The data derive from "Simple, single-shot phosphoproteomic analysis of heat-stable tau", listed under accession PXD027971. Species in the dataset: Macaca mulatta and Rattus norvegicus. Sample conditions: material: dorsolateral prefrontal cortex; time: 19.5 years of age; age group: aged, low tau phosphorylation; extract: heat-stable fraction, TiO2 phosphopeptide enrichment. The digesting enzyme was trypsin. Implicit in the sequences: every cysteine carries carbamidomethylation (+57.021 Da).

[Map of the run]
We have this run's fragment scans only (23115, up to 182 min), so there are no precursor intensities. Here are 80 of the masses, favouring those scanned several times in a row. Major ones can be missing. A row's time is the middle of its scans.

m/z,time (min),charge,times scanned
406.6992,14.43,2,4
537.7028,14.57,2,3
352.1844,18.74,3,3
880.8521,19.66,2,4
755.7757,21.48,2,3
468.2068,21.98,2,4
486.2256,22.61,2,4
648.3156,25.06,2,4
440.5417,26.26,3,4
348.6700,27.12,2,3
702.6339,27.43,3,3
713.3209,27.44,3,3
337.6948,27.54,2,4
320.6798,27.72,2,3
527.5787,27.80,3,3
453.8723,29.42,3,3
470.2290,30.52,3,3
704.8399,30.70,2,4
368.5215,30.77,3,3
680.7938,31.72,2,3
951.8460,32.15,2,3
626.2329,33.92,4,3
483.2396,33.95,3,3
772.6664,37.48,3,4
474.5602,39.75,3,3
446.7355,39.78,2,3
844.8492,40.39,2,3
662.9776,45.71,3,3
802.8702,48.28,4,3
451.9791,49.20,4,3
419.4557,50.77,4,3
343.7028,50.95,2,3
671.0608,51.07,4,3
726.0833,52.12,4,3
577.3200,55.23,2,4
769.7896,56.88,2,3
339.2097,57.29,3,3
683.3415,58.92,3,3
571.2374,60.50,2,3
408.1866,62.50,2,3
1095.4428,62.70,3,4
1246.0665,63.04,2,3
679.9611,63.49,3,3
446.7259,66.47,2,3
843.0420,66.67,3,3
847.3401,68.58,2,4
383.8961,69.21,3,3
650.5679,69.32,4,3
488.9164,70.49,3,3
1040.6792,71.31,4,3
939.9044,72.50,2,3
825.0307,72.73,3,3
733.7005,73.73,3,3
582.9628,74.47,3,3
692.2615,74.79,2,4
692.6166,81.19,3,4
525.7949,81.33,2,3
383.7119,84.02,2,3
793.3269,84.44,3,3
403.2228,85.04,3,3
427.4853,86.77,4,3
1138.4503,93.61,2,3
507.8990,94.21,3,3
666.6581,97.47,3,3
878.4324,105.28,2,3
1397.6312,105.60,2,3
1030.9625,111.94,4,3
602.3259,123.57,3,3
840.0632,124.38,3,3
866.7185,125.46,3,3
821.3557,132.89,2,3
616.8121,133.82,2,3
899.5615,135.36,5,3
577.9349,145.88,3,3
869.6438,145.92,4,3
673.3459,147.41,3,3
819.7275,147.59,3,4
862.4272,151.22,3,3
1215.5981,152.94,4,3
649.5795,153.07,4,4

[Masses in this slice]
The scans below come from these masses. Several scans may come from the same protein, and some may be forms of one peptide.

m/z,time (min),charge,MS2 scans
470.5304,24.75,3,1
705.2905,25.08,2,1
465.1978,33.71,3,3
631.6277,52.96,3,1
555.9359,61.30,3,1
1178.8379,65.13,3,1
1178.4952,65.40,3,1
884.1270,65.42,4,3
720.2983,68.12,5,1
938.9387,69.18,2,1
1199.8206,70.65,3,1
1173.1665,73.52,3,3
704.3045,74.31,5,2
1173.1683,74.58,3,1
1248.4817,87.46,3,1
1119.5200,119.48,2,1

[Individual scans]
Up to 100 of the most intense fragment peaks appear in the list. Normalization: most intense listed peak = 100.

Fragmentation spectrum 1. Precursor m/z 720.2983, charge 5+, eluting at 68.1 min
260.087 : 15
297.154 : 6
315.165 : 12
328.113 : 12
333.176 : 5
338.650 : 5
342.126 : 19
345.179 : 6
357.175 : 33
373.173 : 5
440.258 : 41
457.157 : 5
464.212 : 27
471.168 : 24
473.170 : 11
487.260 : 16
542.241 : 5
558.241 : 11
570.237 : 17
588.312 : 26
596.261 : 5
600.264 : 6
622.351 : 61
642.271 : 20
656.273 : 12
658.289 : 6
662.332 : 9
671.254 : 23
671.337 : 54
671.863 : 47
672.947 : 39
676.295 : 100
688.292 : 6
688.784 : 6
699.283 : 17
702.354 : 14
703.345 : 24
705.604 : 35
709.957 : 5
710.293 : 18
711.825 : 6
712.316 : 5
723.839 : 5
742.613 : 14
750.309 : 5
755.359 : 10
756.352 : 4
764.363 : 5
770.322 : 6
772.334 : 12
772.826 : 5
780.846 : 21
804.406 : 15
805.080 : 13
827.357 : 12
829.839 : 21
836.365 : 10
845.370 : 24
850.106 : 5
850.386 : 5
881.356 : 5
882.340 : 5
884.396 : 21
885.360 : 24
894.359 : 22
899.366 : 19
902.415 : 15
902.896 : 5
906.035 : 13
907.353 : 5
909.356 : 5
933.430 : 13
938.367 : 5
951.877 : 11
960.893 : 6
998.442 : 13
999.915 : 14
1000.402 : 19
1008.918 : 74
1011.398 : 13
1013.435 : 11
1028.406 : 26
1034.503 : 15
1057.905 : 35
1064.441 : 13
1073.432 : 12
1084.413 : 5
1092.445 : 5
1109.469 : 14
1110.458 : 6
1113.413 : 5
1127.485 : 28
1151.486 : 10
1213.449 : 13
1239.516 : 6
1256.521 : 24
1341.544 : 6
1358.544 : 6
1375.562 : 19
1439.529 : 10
Peak identities:
  333.176 y3
  464.212 y4
  676.295 y6
  338.650 y6(2+)
  804.406 y7
  933.430 y8
  596.261 y10(2+)
  829.839 y14(2+)
  894.359 y15(2+)
  951.877 y16(2+)
  1057.905 y18(2+)
  705.604 y18(3+)
  1358.544 y23(2+)
  938.367 y24(3+)
  357.175 b3
  600.264 b5
  315.165 y3-H2O
  658.289 y6-H2O
  1375.562 y12-H3PO4
  688.292 y12-H3PO4(2+)
  780.846 y14-H3PO4(2+)
  845.370 y15-H3PO4(2+)
  885.360 y15-H2O(2+)
  902.896 y16-H3PO4(2+)
  1008.918 y18-H3PO4(2+)
  1073.432 y19-H3PO4(2+)
  1113.413 y19-H2O(2+)
  1109.469 b10-NH3
  328.113 internal PDD
  342.126 internal PED
  457.157 internal EPDD
  471.168 internal PEDE
  473.170 internal PDME
  570.237 internal PEDEV
  642.271 internal PDDEGK
  699.283 internal PEDEVE
Likeliest peptide: NLENEGKPEDEVEPDDEGKS(ph)DEEEKPDMEGK (very high, 99%)
Protein: Transcription elongation factor A like 6 (TCEAL6, F6V1R2)

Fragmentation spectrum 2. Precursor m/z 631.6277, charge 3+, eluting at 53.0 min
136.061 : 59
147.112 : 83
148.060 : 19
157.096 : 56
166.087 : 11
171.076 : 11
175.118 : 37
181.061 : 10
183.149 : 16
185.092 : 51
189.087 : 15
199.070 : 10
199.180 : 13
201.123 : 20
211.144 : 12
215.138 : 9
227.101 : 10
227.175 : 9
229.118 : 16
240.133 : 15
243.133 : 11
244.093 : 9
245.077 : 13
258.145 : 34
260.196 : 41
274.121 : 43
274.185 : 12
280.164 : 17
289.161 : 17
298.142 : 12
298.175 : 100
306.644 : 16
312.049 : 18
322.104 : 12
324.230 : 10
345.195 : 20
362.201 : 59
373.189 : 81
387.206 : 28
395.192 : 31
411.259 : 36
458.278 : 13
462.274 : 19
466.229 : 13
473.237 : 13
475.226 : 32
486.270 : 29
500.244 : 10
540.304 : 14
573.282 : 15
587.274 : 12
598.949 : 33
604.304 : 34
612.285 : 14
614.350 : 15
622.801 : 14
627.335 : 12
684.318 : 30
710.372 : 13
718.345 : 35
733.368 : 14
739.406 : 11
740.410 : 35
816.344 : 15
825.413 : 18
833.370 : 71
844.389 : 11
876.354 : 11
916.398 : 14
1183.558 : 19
Peak identities:
  147.112 y1
  362.201 y3
  604.304 y5
  718.345 y6
  833.370 y7
  185.092 b2
  298.175 b3
  411.259 b4
  540.304 b5
  627.335 b6
  258.145 y2-NH3
  473.237 y4-NH3
  587.274 y5-NH3
  816.344 y7-NH3
  280.164 b3-H2O
  710.372 b7-H2O
  157.096 a2
  324.230 internal PLI
Likeliest peptide: SPLIESTANM(ox)DNNQSQK (very high, 99%)
Protein: Protein phosphatase 1 regulatory subunit (PPP1R12A, I0FRY0)

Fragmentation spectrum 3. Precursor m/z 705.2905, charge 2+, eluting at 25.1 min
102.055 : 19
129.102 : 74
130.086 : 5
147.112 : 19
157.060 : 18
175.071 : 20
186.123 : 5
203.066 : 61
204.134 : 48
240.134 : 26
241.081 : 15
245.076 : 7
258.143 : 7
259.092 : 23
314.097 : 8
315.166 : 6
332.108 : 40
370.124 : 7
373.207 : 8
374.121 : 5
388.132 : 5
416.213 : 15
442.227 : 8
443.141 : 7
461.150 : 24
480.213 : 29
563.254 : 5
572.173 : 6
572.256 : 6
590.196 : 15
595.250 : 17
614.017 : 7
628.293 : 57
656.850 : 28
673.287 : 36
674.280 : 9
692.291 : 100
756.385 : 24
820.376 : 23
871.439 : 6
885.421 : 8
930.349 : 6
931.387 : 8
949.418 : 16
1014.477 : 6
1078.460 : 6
Peak identities:
  147.112 y1
  204.134 y2
  480.213 y4
  692.291 y6
  820.376 y7
  949.418 y8
  1078.460 y9
  203.066 b2
  332.108 b3
  461.150 b4
  590.196 b5
  129.102 y1-H2O
  130.086 y1-NH3
  186.123 y2-H2O
  315.166 y3-H2O
  416.213 y4-CH4SO
  628.293 y6-CH4SO
  674.280 y6-H2O
  756.385 y7-CH4SO
  1014.477 y9-CH4SO
  314.097 b3-H2O
  443.141 b4-H2O
  572.173 b5-H2O
  175.071 a2
  673.287 prec-CH4SO(2+)
  240.134 internal EK-H2O
  241.081 internal EE-H2O
  245.076 internal DE
  258.143 internal EK
  259.092 internal EE
  370.124 internal EEE-H2O
  374.121 internal DEE
  388.132 internal EEE
  102.055 immonium E
Likeliest peptide: SDEEEKPDM(ox)EGK (very high, 99%)
Protein: Transcription elongation factor A like 6 (TCEAL6, F6V1R2)

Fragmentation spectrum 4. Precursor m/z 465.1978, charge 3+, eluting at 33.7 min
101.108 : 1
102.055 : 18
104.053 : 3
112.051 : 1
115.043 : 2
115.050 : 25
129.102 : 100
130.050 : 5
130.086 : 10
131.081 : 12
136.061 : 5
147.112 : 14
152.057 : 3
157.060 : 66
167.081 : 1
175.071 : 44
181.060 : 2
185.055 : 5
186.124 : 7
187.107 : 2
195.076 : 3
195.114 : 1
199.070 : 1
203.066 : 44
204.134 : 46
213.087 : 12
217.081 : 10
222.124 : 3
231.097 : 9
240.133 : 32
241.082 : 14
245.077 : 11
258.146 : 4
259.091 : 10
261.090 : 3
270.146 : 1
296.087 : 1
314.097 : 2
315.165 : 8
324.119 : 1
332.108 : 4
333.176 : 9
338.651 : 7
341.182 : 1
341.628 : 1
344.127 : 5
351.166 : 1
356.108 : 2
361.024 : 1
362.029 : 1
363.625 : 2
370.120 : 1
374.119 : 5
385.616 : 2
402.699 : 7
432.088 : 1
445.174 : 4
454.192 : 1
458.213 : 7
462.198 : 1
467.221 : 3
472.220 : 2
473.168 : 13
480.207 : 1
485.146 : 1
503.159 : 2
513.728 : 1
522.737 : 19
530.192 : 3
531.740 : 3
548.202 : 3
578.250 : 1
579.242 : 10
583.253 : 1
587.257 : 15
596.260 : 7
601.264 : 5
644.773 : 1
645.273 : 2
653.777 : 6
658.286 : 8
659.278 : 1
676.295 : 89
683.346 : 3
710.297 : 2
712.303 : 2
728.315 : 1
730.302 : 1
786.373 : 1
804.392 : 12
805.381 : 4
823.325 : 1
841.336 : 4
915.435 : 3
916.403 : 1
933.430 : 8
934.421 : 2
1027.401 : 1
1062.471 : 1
Relative to scan 3, the neutral mass is about 15.99 Da lighter. Recurring here: scan 3's b2, b3, y1 and y2. Shifted by that mass: that scan's y6 to 676.295, y7 to 804.392, y8 to 933.430, y9 to 1062.471.
Peak identities:
  147.112 y1
  204.134 y2
  333.176 y3
  579.242 y5
  676.295 y6
  338.651 y6(2+)
  804.392 y7
  402.699 y7(2+)
  933.430 y8
  467.221 y8(2+)
  1062.471 y9
  531.740 y9(2+)
  596.260 y10(2+)
  653.777 y11(2+)
  203.066 b2
  332.108 b3
  129.102 y1-H2O
  130.086 y1-NH3
  186.124 y2-H2O
  187.107 y2-NH3
  315.165 y3-H2O
  658.286 y6-H2O
  786.373 y7-H2O
  916.403 y8-NH3
  458.213 y8-H2O(2+)
  522.737 y9-H2O(2+)
  587.257 y10-H2O(2+)
  644.773 y11-H2O(2+)
  185.055 b2-H2O
  314.097 b3-H2O
  175.071 a2
  213.087 internal PD
  217.081 internal DE-CO
  231.097 internal EE-CO
  240.133 internal EK-H2O
  241.082 internal EE-H2O
  245.077 internal DE
  258.146 internal EK
  259.091 internal EE
  261.090 internal ME
  341.182 internal KPD
  344.127 internal PDM
  356.108 internal DEE-H2O
  374.119 internal DEE
  472.220 internal KPDM
  473.168 internal PDME
  503.159 internal DEEE
  530.192 internal PDMEG
  101.108 immonium K
  102.055 immonium E
  104.053 immonium M
  645.273 y11-H2O(2+) isotope
Likeliest peptide: SDEEEKPDMEGK (very high, 99%)
Protein: Transcription elongation factor A like 6 (TCEAL6, F6V1R2)

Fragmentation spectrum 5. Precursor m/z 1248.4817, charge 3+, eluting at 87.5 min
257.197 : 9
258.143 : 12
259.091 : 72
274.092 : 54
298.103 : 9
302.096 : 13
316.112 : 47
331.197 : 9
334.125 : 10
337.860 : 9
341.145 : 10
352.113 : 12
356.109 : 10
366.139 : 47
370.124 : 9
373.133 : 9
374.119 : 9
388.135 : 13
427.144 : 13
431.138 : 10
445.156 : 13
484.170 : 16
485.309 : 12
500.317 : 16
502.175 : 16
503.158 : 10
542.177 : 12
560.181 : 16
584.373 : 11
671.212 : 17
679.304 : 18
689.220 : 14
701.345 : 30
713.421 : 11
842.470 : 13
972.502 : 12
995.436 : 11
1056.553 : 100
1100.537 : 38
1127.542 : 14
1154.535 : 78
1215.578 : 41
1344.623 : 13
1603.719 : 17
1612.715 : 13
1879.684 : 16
Peak identities: no ion series assigned
Likeliest peptide: unidentified

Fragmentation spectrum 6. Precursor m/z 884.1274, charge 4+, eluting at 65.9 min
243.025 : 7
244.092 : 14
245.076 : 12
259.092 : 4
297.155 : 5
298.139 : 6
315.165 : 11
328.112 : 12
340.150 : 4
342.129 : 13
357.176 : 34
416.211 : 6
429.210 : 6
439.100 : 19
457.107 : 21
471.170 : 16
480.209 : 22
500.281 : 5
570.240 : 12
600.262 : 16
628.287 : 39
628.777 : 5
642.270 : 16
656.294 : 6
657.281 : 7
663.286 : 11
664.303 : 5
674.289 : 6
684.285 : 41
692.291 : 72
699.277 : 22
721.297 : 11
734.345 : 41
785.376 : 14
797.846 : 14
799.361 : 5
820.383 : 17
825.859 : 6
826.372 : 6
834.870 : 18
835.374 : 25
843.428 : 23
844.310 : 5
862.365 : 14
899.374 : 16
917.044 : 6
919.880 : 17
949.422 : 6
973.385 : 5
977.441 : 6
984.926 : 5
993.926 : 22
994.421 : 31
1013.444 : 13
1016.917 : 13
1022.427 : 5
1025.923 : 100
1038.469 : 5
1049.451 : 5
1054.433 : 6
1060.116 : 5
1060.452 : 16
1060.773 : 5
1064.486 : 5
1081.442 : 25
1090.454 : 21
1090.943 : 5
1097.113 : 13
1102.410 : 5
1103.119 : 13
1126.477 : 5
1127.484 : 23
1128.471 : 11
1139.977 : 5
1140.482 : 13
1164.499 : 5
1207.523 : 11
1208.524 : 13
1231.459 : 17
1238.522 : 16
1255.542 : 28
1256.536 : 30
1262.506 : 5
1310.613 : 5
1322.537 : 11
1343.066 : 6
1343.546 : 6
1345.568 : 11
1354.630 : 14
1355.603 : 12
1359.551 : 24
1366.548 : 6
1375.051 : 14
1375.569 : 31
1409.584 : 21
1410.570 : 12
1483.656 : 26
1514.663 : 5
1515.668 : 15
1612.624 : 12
Compared with scan 3, the neutral mass is about 2123.91 Da heavier. Recurring here: that scan's y4, y6, y7 and y8.
Peak identities:
  480.209 y4
  692.291 y6
  820.383 y7
  949.422 y8
  1207.523 y10
  1322.537 y11
  1409.584 y12
  797.846 y14(2+)
  862.365 y15(2+)
  919.880 y16(2+)
  1025.923 y18(2+)
  684.285 y18(3+)
  1090.454 y19(2+)
  1139.977 y20(2+)
  1375.051 y24(2+)
  917.044 y24(3+)
  1140.482 y30(3+)
  357.176 b3
  600.262 b5
  657.281 b6
  785.376 b7
  1255.542 b11
  1354.630 b12
  1483.656 b13
  315.165 y3-H2O
  416.211 y4-CH4SO
  674.289 y6-H2O
  1060.452 y9-H2O
  1345.568 y12-CH4SO
  993.926 y18-CH4SO(2+)
  1016.917 y18-H2O(2+)
  1081.442 y19-H2O(2+)
  1343.066 y24-CH4SO(2+)
  1366.548 y24-NH3(2+)
  340.150 b3-NH3
  1238.522 b11-NH3
  1054.433 b19-NH3(2+)
  244.092 internal EN
  245.076 internal ED
  259.092 internal EE
  328.112 internal PDD
  342.129 internal PED
  429.210 internal NEGK
  471.170 internal PEDE
  570.240 internal PEDEV
  642.270 internal PDDEGK
  699.277 internal PEDEVE
  994.421 y18-CH4SO(2+) isotope
  1208.524 y10 isotope
  1256.536 b11 isotope
Likeliest peptide: NLENEGKPEDEVEPDDEGKSDEEEKPDM(ox)EGK (very high, 99%)
Protein: Transcription elongation factor A like 6 (TCEAL6, F6V1R2)

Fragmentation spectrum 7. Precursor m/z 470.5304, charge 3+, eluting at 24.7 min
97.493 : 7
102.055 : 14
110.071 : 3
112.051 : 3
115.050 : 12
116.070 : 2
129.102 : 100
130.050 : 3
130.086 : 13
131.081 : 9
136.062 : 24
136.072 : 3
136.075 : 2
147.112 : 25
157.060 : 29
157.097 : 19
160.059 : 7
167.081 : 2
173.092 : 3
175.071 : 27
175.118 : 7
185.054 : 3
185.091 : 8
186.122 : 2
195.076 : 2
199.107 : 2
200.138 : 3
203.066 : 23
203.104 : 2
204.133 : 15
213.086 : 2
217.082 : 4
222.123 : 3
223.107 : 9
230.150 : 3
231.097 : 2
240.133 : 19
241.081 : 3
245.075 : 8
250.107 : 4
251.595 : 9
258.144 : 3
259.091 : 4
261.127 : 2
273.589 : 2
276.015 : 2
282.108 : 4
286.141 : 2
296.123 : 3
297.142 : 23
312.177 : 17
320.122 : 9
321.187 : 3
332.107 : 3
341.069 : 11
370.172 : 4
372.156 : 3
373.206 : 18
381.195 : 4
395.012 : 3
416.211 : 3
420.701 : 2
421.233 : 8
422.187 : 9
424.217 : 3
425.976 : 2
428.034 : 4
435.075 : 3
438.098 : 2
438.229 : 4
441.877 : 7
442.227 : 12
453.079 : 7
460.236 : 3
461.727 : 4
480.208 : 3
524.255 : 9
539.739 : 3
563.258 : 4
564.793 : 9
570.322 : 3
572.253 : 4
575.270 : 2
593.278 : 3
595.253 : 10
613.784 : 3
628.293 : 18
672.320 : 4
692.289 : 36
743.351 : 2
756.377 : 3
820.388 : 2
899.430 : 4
Same neutral mass as scan 3, at another charge and at about the same time. Shared peaks include that scan's b2, b3, y1, y2, y4, y6 and y7.
Peak identities:
  147.112 y1
  204.133 y2
  480.208 y4
  692.289 y6
  820.388 y7
  539.739 y9(2+)
  203.066 b2
  332.107 b3
  129.102 y1-H2O
  130.086 y1-NH3
  186.122 y2-H2O
  416.211 y4-CH4SO
  628.293 y6-CH4SO
  595.253 y10-H2O(2+)
  185.054 b2-H2O
  175.071 a2
  102.055 immonium E
Likeliest peptide: SDEEEKPDM(ox)EGK (very high, 99%)
Protein: Transcription elongation factor A like 6 (TCEAL6, F6V1R2)

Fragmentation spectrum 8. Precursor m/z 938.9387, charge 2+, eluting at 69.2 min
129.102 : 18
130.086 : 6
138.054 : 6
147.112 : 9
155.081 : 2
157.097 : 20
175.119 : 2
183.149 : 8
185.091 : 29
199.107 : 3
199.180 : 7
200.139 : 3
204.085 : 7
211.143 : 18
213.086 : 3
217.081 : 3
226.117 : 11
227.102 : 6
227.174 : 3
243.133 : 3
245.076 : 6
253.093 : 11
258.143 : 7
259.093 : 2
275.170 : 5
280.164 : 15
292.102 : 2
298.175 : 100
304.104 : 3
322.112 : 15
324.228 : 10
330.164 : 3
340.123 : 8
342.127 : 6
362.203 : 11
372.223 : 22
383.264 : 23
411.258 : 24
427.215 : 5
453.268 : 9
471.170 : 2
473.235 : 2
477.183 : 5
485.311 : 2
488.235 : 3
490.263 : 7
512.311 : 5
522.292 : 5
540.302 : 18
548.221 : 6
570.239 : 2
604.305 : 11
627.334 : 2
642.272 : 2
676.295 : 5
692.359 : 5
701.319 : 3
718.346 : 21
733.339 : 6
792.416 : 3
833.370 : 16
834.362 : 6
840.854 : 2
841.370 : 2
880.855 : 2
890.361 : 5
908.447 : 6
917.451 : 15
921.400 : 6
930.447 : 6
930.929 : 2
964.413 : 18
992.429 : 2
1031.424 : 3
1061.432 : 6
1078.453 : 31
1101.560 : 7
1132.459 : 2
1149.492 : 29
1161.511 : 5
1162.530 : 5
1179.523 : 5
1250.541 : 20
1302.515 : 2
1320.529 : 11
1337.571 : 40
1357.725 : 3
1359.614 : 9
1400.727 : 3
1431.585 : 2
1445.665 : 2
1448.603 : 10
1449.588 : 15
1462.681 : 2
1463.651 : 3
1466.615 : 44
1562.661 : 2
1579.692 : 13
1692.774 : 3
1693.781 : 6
Compared with scan 2, the neutral mass is about 16.00 Da lighter. The peaks in common include that scan's b4, b5, b6, y1, y3, y5, y6 and y7.
Peak identities:
  147.112 y1
  275.170 y2
  362.203 y3
  490.263 y4
  604.305 y5
  718.346 y6
  833.370 y7
  964.413 y8
  1078.453 y9
  1149.492 y10
  1250.541 y11
  1337.571 y12
  1466.615 y13
  1579.692 y14
  1692.774 y15
  185.091 b2
  298.175 b3
  411.258 b4
  540.302 b5
  627.334 b6
  129.102 y1-H2O
  130.086 y1-NH3
  258.143 y2-NH3
  473.235 y4-NH3
  701.319 y6-NH3
  1061.432 y9-NH3
  1132.459 y10-NH3
  1448.603 y13-H2O
  1449.588 y13-NH3
  1562.661 y14-NH3
  280.164 b3-H2O
  522.292 b5-H2O
  157.097 a2
  383.264 a4
  183.149 internal PL-CO
  199.180 internal LI-CO
  211.143 internal PL
  217.081 internal ES
  227.174 internal LI
  243.133 internal IE
  324.228 internal PLI
  330.164 internal IES
  453.268 internal PLIE
Likeliest peptide: SPLIESTANMDNNQSQK (very high, 99%)
Protein: Protein phosphatase 1 regulatory subunit (PPP1R12A, I0FRY0)

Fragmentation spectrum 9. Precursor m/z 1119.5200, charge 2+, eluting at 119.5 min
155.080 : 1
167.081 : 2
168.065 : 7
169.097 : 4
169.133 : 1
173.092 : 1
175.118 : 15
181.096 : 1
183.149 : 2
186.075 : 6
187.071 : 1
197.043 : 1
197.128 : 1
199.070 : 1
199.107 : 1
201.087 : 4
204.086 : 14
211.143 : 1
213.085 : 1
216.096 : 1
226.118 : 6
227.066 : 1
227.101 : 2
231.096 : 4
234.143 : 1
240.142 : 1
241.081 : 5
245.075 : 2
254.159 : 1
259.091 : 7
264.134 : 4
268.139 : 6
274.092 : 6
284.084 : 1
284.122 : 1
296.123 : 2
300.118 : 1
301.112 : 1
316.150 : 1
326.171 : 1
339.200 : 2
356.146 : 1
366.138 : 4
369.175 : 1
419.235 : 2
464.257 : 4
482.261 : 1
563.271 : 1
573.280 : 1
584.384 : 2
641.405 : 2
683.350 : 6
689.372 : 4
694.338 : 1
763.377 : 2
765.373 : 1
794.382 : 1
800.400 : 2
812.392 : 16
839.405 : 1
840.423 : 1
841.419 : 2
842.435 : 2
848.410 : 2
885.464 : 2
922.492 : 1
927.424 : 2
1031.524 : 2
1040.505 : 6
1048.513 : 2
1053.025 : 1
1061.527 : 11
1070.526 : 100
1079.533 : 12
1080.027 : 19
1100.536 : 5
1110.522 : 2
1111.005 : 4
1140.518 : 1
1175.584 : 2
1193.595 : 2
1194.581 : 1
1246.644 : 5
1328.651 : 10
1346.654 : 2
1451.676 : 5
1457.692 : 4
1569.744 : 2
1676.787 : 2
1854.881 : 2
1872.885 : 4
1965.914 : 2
Peak identities:
  175.118 y1
  683.350 y5
  812.392 y6
  927.424 y7
  1040.505 y8
  268.139 b2
  464.257 b4
  689.372 b6
  1031.524 b10
  794.382 y6-H2O
  1451.676 y13-H3PO4
  1676.787 y15-H3PO4
  1100.536 b11-H3PO4
  1328.651 b13-H3PO4
  1457.692 b14-H3PO4
  1965.914 b18-H3PO4
  240.142 a2
  1070.526 prec-H3PO4(2+)
  1111.005 prec-NH3(2+)
  169.133 internal PV-CO
  197.128 internal PV
  226.118 internal PQ
  227.066 internal DE-H2O
  245.075 internal DE
  254.159 internal RP
Likeliest peptide: (pyro)-QRPVPQPSSAS(ph)LDEYTLMR (high, 90%)
Protein: Insulin receptor substrate 2 (IRS2, F7DE94)

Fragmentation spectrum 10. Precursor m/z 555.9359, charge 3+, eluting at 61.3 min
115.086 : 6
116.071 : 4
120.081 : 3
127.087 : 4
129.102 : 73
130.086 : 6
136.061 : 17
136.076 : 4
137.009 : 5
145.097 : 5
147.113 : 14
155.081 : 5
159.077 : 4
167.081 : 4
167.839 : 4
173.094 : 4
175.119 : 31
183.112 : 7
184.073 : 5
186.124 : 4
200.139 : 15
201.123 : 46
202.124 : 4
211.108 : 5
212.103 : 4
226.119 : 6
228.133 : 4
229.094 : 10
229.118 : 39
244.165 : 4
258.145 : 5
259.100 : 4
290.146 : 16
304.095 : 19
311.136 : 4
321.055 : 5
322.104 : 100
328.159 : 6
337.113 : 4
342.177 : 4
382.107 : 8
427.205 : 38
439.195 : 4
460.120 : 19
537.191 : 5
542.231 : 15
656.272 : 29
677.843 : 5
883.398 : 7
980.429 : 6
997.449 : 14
Peak identities:
  175.119 y1
  290.146 y2
  427.205 y3
  542.231 y4
  656.272 y5
  883.398 y7
  997.449 y8
  229.118 b2
  980.429 y8-NH3
  211.108 b2-H2O
  201.123 a2
  328.159 internal VNN
  342.177 internal NNL
Likeliest peptide: VEVNNLNNLNN(deam)HDR (very high, 98%)
Protein: Eukaryotic translation initiation factor 4E-binding protein 2 (EIF4EBP2, F7FDD1)

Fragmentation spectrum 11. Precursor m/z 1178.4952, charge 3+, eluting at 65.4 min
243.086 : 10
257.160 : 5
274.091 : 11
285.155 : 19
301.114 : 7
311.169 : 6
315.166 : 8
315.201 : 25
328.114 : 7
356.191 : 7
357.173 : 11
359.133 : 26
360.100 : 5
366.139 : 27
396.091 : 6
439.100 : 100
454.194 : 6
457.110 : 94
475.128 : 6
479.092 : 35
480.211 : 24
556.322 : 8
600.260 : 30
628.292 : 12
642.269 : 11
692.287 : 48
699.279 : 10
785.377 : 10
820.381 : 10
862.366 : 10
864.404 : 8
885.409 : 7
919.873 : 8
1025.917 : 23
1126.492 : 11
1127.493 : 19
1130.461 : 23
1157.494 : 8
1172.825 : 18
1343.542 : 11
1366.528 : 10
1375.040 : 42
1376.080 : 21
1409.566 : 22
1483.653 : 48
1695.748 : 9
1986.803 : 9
The same neutral mass as scan 6, in a different charge state. The peaks in common include that scan's y4, y6, y7, y12, y15(2+), y16(2+), y18(2+) and y24(2+).
Peak identities:
  480.211 y4
  692.287 y6
  820.381 y7
  1409.566 y12
  862.366 y15(2+)
  919.873 y16(2+)
  1025.917 y18(2+)
  1375.040 y24(2+)
  357.173 b3
  600.260 b5
  785.377 b7
  1126.492 b10
  1483.653 b13
  1695.748 b15
  315.166 y3-H2O
  628.292 y6-CH4SO
  1366.528 y24-NH3(2+)
  454.194 b4-NH3
  864.404 b8-H2O
  1172.825 prec-NH3(3+)
  301.114 internal NEG
  328.114 internal PDD
  360.100 internal DDE
  642.269 internal PDDEGK
  699.279 internal PEDEVE
Likeliest peptide: NLENEGKPEDEVEPDDEGKSDEEEKPDM(ox)EGK (high, 90%)
Protein: Transcription elongation factor A like 6 (TCEAL6, F6V1R2)

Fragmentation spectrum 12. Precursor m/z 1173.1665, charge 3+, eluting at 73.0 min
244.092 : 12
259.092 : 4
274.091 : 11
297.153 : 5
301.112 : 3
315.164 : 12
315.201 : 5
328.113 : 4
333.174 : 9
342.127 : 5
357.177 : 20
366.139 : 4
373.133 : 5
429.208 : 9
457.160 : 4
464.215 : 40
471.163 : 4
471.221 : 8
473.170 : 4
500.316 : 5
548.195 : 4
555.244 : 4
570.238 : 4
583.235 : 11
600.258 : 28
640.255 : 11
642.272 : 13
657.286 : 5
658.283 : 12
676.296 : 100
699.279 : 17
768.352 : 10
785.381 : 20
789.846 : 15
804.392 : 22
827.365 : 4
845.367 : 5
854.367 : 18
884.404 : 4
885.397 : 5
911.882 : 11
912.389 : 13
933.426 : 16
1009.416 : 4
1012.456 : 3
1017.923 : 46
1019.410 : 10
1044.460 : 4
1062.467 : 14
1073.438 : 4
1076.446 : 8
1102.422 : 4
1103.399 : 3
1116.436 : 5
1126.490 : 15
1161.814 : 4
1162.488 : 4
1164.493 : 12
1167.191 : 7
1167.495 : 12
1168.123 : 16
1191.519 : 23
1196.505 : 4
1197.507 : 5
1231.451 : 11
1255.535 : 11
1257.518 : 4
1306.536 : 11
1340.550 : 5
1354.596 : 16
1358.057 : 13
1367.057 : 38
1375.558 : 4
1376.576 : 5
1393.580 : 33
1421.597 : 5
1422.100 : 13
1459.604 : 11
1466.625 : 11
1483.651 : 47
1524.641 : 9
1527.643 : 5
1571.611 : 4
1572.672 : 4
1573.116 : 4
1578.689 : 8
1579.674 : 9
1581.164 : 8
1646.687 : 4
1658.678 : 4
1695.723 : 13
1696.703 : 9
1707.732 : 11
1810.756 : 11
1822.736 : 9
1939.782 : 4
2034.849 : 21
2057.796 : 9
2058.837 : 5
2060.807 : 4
Compared with scan 11, the neutral mass is about 15.99 Da lighter. The peaks in common include scan 11's b3, b5, b7, b10, b13 and b15. Shifted by that mass, divided by the ion's charge: that scan's y4 to 464.215, y6 to 676.296, y7 to 804.392, y12 to 1393.580, y15(2+) to 854.367.
Peak identities:
  333.174 y3
  464.215 y4
  676.296 y6
  804.392 y7
  933.426 y8
  1062.467 y9
  1191.519 y10
  1306.536 y11
  1393.580 y12
  1578.689 y14
  789.846 y14(2+)
  1707.732 y15
  854.367 y15(2+)
  1822.736 y16
  911.882 y16(2+)
  2034.849 y18
  1017.923 y18(2+)
  1196.505 y21(2+)
  1367.057 y24(2+)
  1459.604 y26(2+)
  1581.164 y28(2+)
  357.177 b3
  471.221 b4
  600.258 b5
  657.286 b6
  785.381 b7
  1126.490 b10
  1255.535 b11
  1354.596 b12
  1483.651 b13
  1695.723 b15
  1810.756 b16
  1939.782 b17
  1421.597 b25(2+)
  1527.643 b27(2+)
  315.164 y3-H2O
  658.283 y6-H2O
  1044.460 y9-H2O
  1375.558 y12-H2O
  1376.576 y12-NH3
  845.367 y15-H2O(2+)
  1009.416 y18-NH3(2+)
  1073.438 y19-H2O(2+)
  1358.057 y24-H2O(2+)
  1422.100 y25-H2O(2+)
  1572.672 y28-NH3(2+)
  583.235 b5-NH3
  640.255 b6-NH3
  768.352 b7-NH3
  555.244 b10-NH3(2+)
  1466.625 b13-NH3
  1167.495 prec-NH3(3+)
  244.092 internal EN
  259.092 internal EE
  301.112 internal NEG
  328.113 internal PDD
  342.127 internal PED
  373.133 internal ENE
  429.208 internal NEGK
  473.170 internal PDME
  570.238 internal PEDEV
  642.272 internal PDDEGK
  699.279 internal PEDEVE
  912.389 y16(2+) isotope
Likeliest peptide: NLENEGKPEDEVEPDDEGKSDEEEKPDMEGK (very high, 98%)
Protein: Transcription elongation factor A like 6 (TCEAL6, F6V1R2)

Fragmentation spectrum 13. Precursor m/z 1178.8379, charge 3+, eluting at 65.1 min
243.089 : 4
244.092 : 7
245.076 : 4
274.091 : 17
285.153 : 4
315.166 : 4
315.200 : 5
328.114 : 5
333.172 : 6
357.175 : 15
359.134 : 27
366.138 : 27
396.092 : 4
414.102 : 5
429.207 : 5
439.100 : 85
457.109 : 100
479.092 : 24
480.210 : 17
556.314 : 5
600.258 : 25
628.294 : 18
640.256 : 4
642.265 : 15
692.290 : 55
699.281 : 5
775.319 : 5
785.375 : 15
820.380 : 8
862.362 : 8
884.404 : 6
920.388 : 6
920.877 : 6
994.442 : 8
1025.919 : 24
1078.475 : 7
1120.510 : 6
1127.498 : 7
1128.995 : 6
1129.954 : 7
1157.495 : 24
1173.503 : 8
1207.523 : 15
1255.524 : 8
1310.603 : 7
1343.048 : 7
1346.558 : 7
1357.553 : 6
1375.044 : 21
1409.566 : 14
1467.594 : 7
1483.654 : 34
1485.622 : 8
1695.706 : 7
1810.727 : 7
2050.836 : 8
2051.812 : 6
Peak identities:
  333.172 y3
  480.210 y4
  692.290 y6
  820.380 y7
  1078.475 y9
  1207.523 y10
  1409.566 y12
  862.362 y15(2+)
  2050.836 y18
  1025.919 y18(2+)
  1375.044 y24(2+)
  1467.594 y26(2+)
  357.175 b3
  600.258 b5
  785.375 b7
  1255.524 b11
  1483.654 b13
  1695.706 b15
  1810.727 b16
  1357.553 b24(2+)
  315.166 y3-H2O
  628.294 y6-CH4SO
  1343.048 y24-CH4SO(2+)
  640.256 b6-NH3
  994.442 b9-NH3
  244.092 internal EN
  245.076 internal ED
  328.114 internal PDD
  429.207 internal NEGK
  642.265 internal PDDEGK
  699.281 internal PEDEVE
Likeliest peptide: NLENEGKPEDEVEPDDEGKSDEEEKPDM(ox)EGK picked at isotope +1 (high, 90%)
Protein: Transcription elongation factor A like 6 (TCEAL6, F6V1R2)

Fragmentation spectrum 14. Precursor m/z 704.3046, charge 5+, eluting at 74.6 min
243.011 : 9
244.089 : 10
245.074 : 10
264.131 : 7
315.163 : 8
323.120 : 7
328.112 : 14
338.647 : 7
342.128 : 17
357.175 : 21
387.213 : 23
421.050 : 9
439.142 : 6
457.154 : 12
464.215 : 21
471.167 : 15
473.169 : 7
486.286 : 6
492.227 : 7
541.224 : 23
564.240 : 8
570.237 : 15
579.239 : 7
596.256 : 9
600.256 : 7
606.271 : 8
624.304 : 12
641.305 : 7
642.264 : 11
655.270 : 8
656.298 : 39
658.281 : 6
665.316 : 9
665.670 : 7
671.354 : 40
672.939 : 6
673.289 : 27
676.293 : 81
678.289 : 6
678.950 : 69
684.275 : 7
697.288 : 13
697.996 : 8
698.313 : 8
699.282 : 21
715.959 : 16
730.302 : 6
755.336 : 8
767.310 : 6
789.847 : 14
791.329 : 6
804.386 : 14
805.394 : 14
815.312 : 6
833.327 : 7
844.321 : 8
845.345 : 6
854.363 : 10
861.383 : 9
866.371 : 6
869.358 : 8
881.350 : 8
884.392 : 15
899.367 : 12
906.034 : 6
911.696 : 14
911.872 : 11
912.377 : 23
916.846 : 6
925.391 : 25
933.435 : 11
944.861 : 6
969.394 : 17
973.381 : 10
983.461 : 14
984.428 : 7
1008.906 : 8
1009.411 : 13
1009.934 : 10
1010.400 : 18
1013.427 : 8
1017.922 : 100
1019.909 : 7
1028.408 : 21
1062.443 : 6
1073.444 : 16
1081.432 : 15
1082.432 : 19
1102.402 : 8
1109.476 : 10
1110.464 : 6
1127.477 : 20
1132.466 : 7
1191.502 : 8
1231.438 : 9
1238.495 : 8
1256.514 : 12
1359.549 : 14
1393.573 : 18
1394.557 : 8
Same neutral mass as scan 12, at another charge, but 2 min later. Recurring here: scan 12's y7, y8, y10, y12, y14(2+), y15(2+), y16(2+) and y18(2+).
Peak identities:
  464.215 y4
  579.239 y5
  676.293 y6
  338.647 y6(2+)
  804.386 y7
  933.435 y8
  1191.502 y10
  596.256 y10(2+)
  1393.573 y12
  697.288 y12(2+)
  789.847 y14(2+)
  854.363 y15(2+)
  911.872 y16(2+)
  969.394 y17(2+)
  1017.922 y18(2+)
  678.950 y18(3+)
  1082.432 y19(2+)
  911.696 y24(3+)
  357.175 b3
  600.256 b5
  1062.443 b28(3+)
  315.163 y3-H2O
  658.281 y6-H2O
  845.345 y15-H2O(2+)
  1008.906 y18-H2O(2+)
  1009.411 y18-NH3(2+)
  1073.444 y19-H2O(2+)
  1109.476 b10-NH3
  1238.495 b11-NH3
  328.112 internal PDD
  342.128 internal PED
  457.154 internal EPDD
  471.167 internal PEDE
  473.169 internal PDME
  570.237 internal PEDEV
  642.264 internal PDDEGK
  699.282 internal PEDEVE
  912.377 y16(2+) isotope
Likeliest peptide: NLENEGKPEDEVEPDDEGKSDEEEKPDMEGK (very high, 99%)
Protein: Transcription elongation factor A like 6 (TCEAL6, F6V1R2)

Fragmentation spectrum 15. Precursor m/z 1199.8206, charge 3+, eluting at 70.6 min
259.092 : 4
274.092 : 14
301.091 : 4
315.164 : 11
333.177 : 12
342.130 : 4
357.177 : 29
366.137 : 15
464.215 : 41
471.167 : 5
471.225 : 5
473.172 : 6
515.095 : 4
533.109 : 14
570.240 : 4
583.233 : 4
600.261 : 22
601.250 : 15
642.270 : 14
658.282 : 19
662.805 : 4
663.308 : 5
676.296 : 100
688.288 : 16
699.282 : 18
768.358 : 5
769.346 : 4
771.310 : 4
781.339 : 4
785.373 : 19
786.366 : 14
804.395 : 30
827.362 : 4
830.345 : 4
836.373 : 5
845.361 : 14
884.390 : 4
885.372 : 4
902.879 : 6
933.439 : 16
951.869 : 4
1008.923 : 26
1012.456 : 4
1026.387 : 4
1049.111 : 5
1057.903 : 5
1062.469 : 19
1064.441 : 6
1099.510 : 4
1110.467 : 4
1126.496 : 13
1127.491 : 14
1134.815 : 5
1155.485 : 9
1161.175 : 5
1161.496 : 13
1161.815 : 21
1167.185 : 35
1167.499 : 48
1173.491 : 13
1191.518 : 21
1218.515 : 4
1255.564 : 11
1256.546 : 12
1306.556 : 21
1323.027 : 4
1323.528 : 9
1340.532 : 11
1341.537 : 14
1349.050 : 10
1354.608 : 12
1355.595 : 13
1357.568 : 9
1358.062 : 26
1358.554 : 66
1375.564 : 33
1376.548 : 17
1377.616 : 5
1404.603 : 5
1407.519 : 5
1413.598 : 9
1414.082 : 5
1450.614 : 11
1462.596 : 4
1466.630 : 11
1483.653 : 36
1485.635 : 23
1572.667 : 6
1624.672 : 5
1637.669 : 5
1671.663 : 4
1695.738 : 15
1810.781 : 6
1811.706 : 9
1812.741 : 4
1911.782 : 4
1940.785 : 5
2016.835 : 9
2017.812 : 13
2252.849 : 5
The same neutral mass as scan 1, in a different charge state, but 3 min later. Recurring here: scan 1's b5, y3, y4, y6, y7, y8, y16(2+) and y18(2+).
Peak identities:
  333.177 y3
  464.215 y4
  676.296 y6
  804.395 y7
  933.439 y8
  1062.469 y9
  1191.518 y10
  1306.556 y11
  951.869 y16(2+)
  1057.903 y18(2+)
  1161.815 y30(3+)
  357.177 b3
  471.225 b4
  600.261 b5
  785.373 b7
  1126.496 b10
  1255.564 b11
  1354.608 b12
  1483.653 b13
  1695.738 b15
  1810.781 b16
  315.164 y3-H2O
  658.282 y6-H2O
  786.366 y7-H2O
  1173.491 y10-H2O
  1375.564 y12-H3PO4
  688.288 y12-H3PO4(2+)
  845.361 y15-H3PO4(2+)
  902.879 y16-H3PO4(2+)
  2016.835 y18-H3PO4
  1008.923 y18-H3PO4(2+)
  1358.062 y24-H3PO4(2+)
  1462.596 y25-NH3(2+)
  1450.614 y26-H3PO4(2+)
  583.233 b5-NH3
  768.358 b7-NH3
  1466.630 b13-NH3
  1167.185 prec-H3PO4(3+)
  259.092 internal EE
  342.130 internal PED
  473.172 internal PDME
  570.240 internal PEDEV
  642.270 internal PDDEGK
  699.282 internal PEDEVE
  1127.491 b10 isotope
  1358.554 y24-H3PO4(2+) isotope
Likeliest peptide: NLENEGKPEDEVEPDDEGKS(ph)DEEEKPDMEGK (very high, 99%)
Protein: Transcription elongation factor A like 6 (TCEAL6, F6V1R2)

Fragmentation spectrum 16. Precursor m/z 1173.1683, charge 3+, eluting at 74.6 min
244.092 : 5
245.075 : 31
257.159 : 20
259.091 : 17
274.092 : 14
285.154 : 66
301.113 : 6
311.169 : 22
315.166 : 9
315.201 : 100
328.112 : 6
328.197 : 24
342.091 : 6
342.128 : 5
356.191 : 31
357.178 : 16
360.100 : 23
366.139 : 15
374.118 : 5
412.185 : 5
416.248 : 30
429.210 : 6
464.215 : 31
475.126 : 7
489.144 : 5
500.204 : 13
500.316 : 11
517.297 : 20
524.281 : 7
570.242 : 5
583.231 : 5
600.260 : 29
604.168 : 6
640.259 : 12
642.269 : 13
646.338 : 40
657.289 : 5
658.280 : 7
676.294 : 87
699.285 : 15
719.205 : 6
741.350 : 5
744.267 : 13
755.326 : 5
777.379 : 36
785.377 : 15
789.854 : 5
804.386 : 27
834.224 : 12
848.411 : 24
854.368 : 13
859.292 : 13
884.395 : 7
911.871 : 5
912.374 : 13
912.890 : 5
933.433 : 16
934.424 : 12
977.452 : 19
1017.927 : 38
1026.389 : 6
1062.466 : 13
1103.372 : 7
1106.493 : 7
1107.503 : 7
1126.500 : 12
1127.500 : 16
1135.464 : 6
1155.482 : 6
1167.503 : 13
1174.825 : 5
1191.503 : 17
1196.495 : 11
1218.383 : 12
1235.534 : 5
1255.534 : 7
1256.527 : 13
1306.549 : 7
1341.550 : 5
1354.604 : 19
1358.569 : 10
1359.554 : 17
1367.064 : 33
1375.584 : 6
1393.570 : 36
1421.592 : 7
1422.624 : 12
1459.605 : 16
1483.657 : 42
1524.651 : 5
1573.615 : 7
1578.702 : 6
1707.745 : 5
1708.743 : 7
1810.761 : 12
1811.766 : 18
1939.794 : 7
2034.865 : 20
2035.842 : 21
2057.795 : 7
The same neutral mass as scan 14, at another charge and at about the same time. Recurring here: that scan's y7, y8, y10, y12, y14(2+), y15(2+), y16(2+) and y18(2+).
Peak identities:
  464.215 y4
  676.294 y6
  804.386 y7
  933.433 y8
  1062.466 y9
  1191.503 y10
  1306.549 y11
  1393.570 y12
  1578.702 y14
  789.854 y14(2+)
  1707.745 y15
  854.368 y15(2+)
  911.871 y16(2+)
  2034.865 y18
  1017.927 y18(2+)
  1196.495 y21(2+)
  1367.064 y24(2+)
  1459.605 y26(2+)
  357.178 b3
  600.260 b5
  657.289 b6
  785.377 b7
  1126.500 b10
  1255.534 b11
  1354.604 b12
  1483.657 b13
  1810.761 b16
  1939.794 b17
  1106.493 b20(2+)
  1421.592 b25(2+)
  315.166 y3-H2O
  658.280 y6-H2O
  1375.584 y12-H2O
  1358.569 y24-NH3(2+)
  1422.624 y25-NH3(2+)
  583.231 b5-NH3
  640.259 b6-NH3
  1155.482 b21-NH3(2+)
  1167.503 prec-NH3(3+)
  244.092 internal EN
  245.075 internal ED
  259.091 internal EE
  301.113 internal NEG
  328.112 internal PDD
  342.091 internal DDE-H2O
  342.128 internal PED
  360.100 internal DDE
  374.118 internal EDE
  429.210 internal NEGK
  570.242 internal PEDEV
  642.269 internal PDDEGK
  699.285 internal PEDEVE
  1127.500 b10 isotope
  1708.743 y15 isotope
  1811.766 b16 isotope
Likeliest peptide: NLENEGKPEDEVEPDDEGKSDEEEKPDMEGK (very high, 99%)
Protein: Transcription elongation factor A like 6 (TCEAL6, F6V1R2)

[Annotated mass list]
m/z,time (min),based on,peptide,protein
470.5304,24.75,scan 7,SDEEEKPDM(ox)EGK,TCEAL6
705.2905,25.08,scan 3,SDEEEKPDM(ox)EGK,TCEAL6
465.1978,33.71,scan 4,SDEEEKPDMEGK,TCEAL6
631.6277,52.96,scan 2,SPLIESTANM(ox)DNNQSQK,PPP1R12A
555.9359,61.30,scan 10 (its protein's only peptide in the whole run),VEVNNLNNLNN(deam)HDR,EIF4EBP2 (rests on one peptide)
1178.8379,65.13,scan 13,NLENEGKPEDEVEPDDEGKSDEEEKPDM(ox)EGK picked at isotope +1,TCEAL6
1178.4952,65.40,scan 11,NLENEGKPEDEVEPDDEGKSDEEEKPDM(ox)EGK,TCEAL6
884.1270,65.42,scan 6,NLENEGKPEDEVEPDDEGKSDEEEKPDM(ox)EGK,TCEAL6
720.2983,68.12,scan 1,NLENEGKPEDEVEPDDEGKS(ph)DEEEKPDMEGK,TCEAL6
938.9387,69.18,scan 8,SPLIESTANMDNNQSQK,PPP1R12A
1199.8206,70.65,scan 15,NLENEGKPEDEVEPDDEGKS(ph)DEEEKPDMEGK,TCEAL6
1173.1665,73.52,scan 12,NLENEGKPEDEVEPDDEGKSDEEEKPDMEGK,TCEAL6
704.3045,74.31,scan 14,NLENEGKPEDEVEPDDEGKSDEEEKPDMEGK,TCEAL6
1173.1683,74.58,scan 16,NLENEGKPEDEVEPDDEGKSDEEEKPDMEGK,TCEAL6
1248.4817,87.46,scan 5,not assigned,-
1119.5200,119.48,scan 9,(pyro)-QRPVPQPSSAS(ph)LDEYTLMR,IRS2

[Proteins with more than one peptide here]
- Scans 1, 3, 4, 6, 7, 11, 12, 13, 14, 15 and 16: 2 peptides of Transcription elongation factor A like 6 (TCEAL6, F6V1R2). These scans cover residues 11-41 of its 200 residues.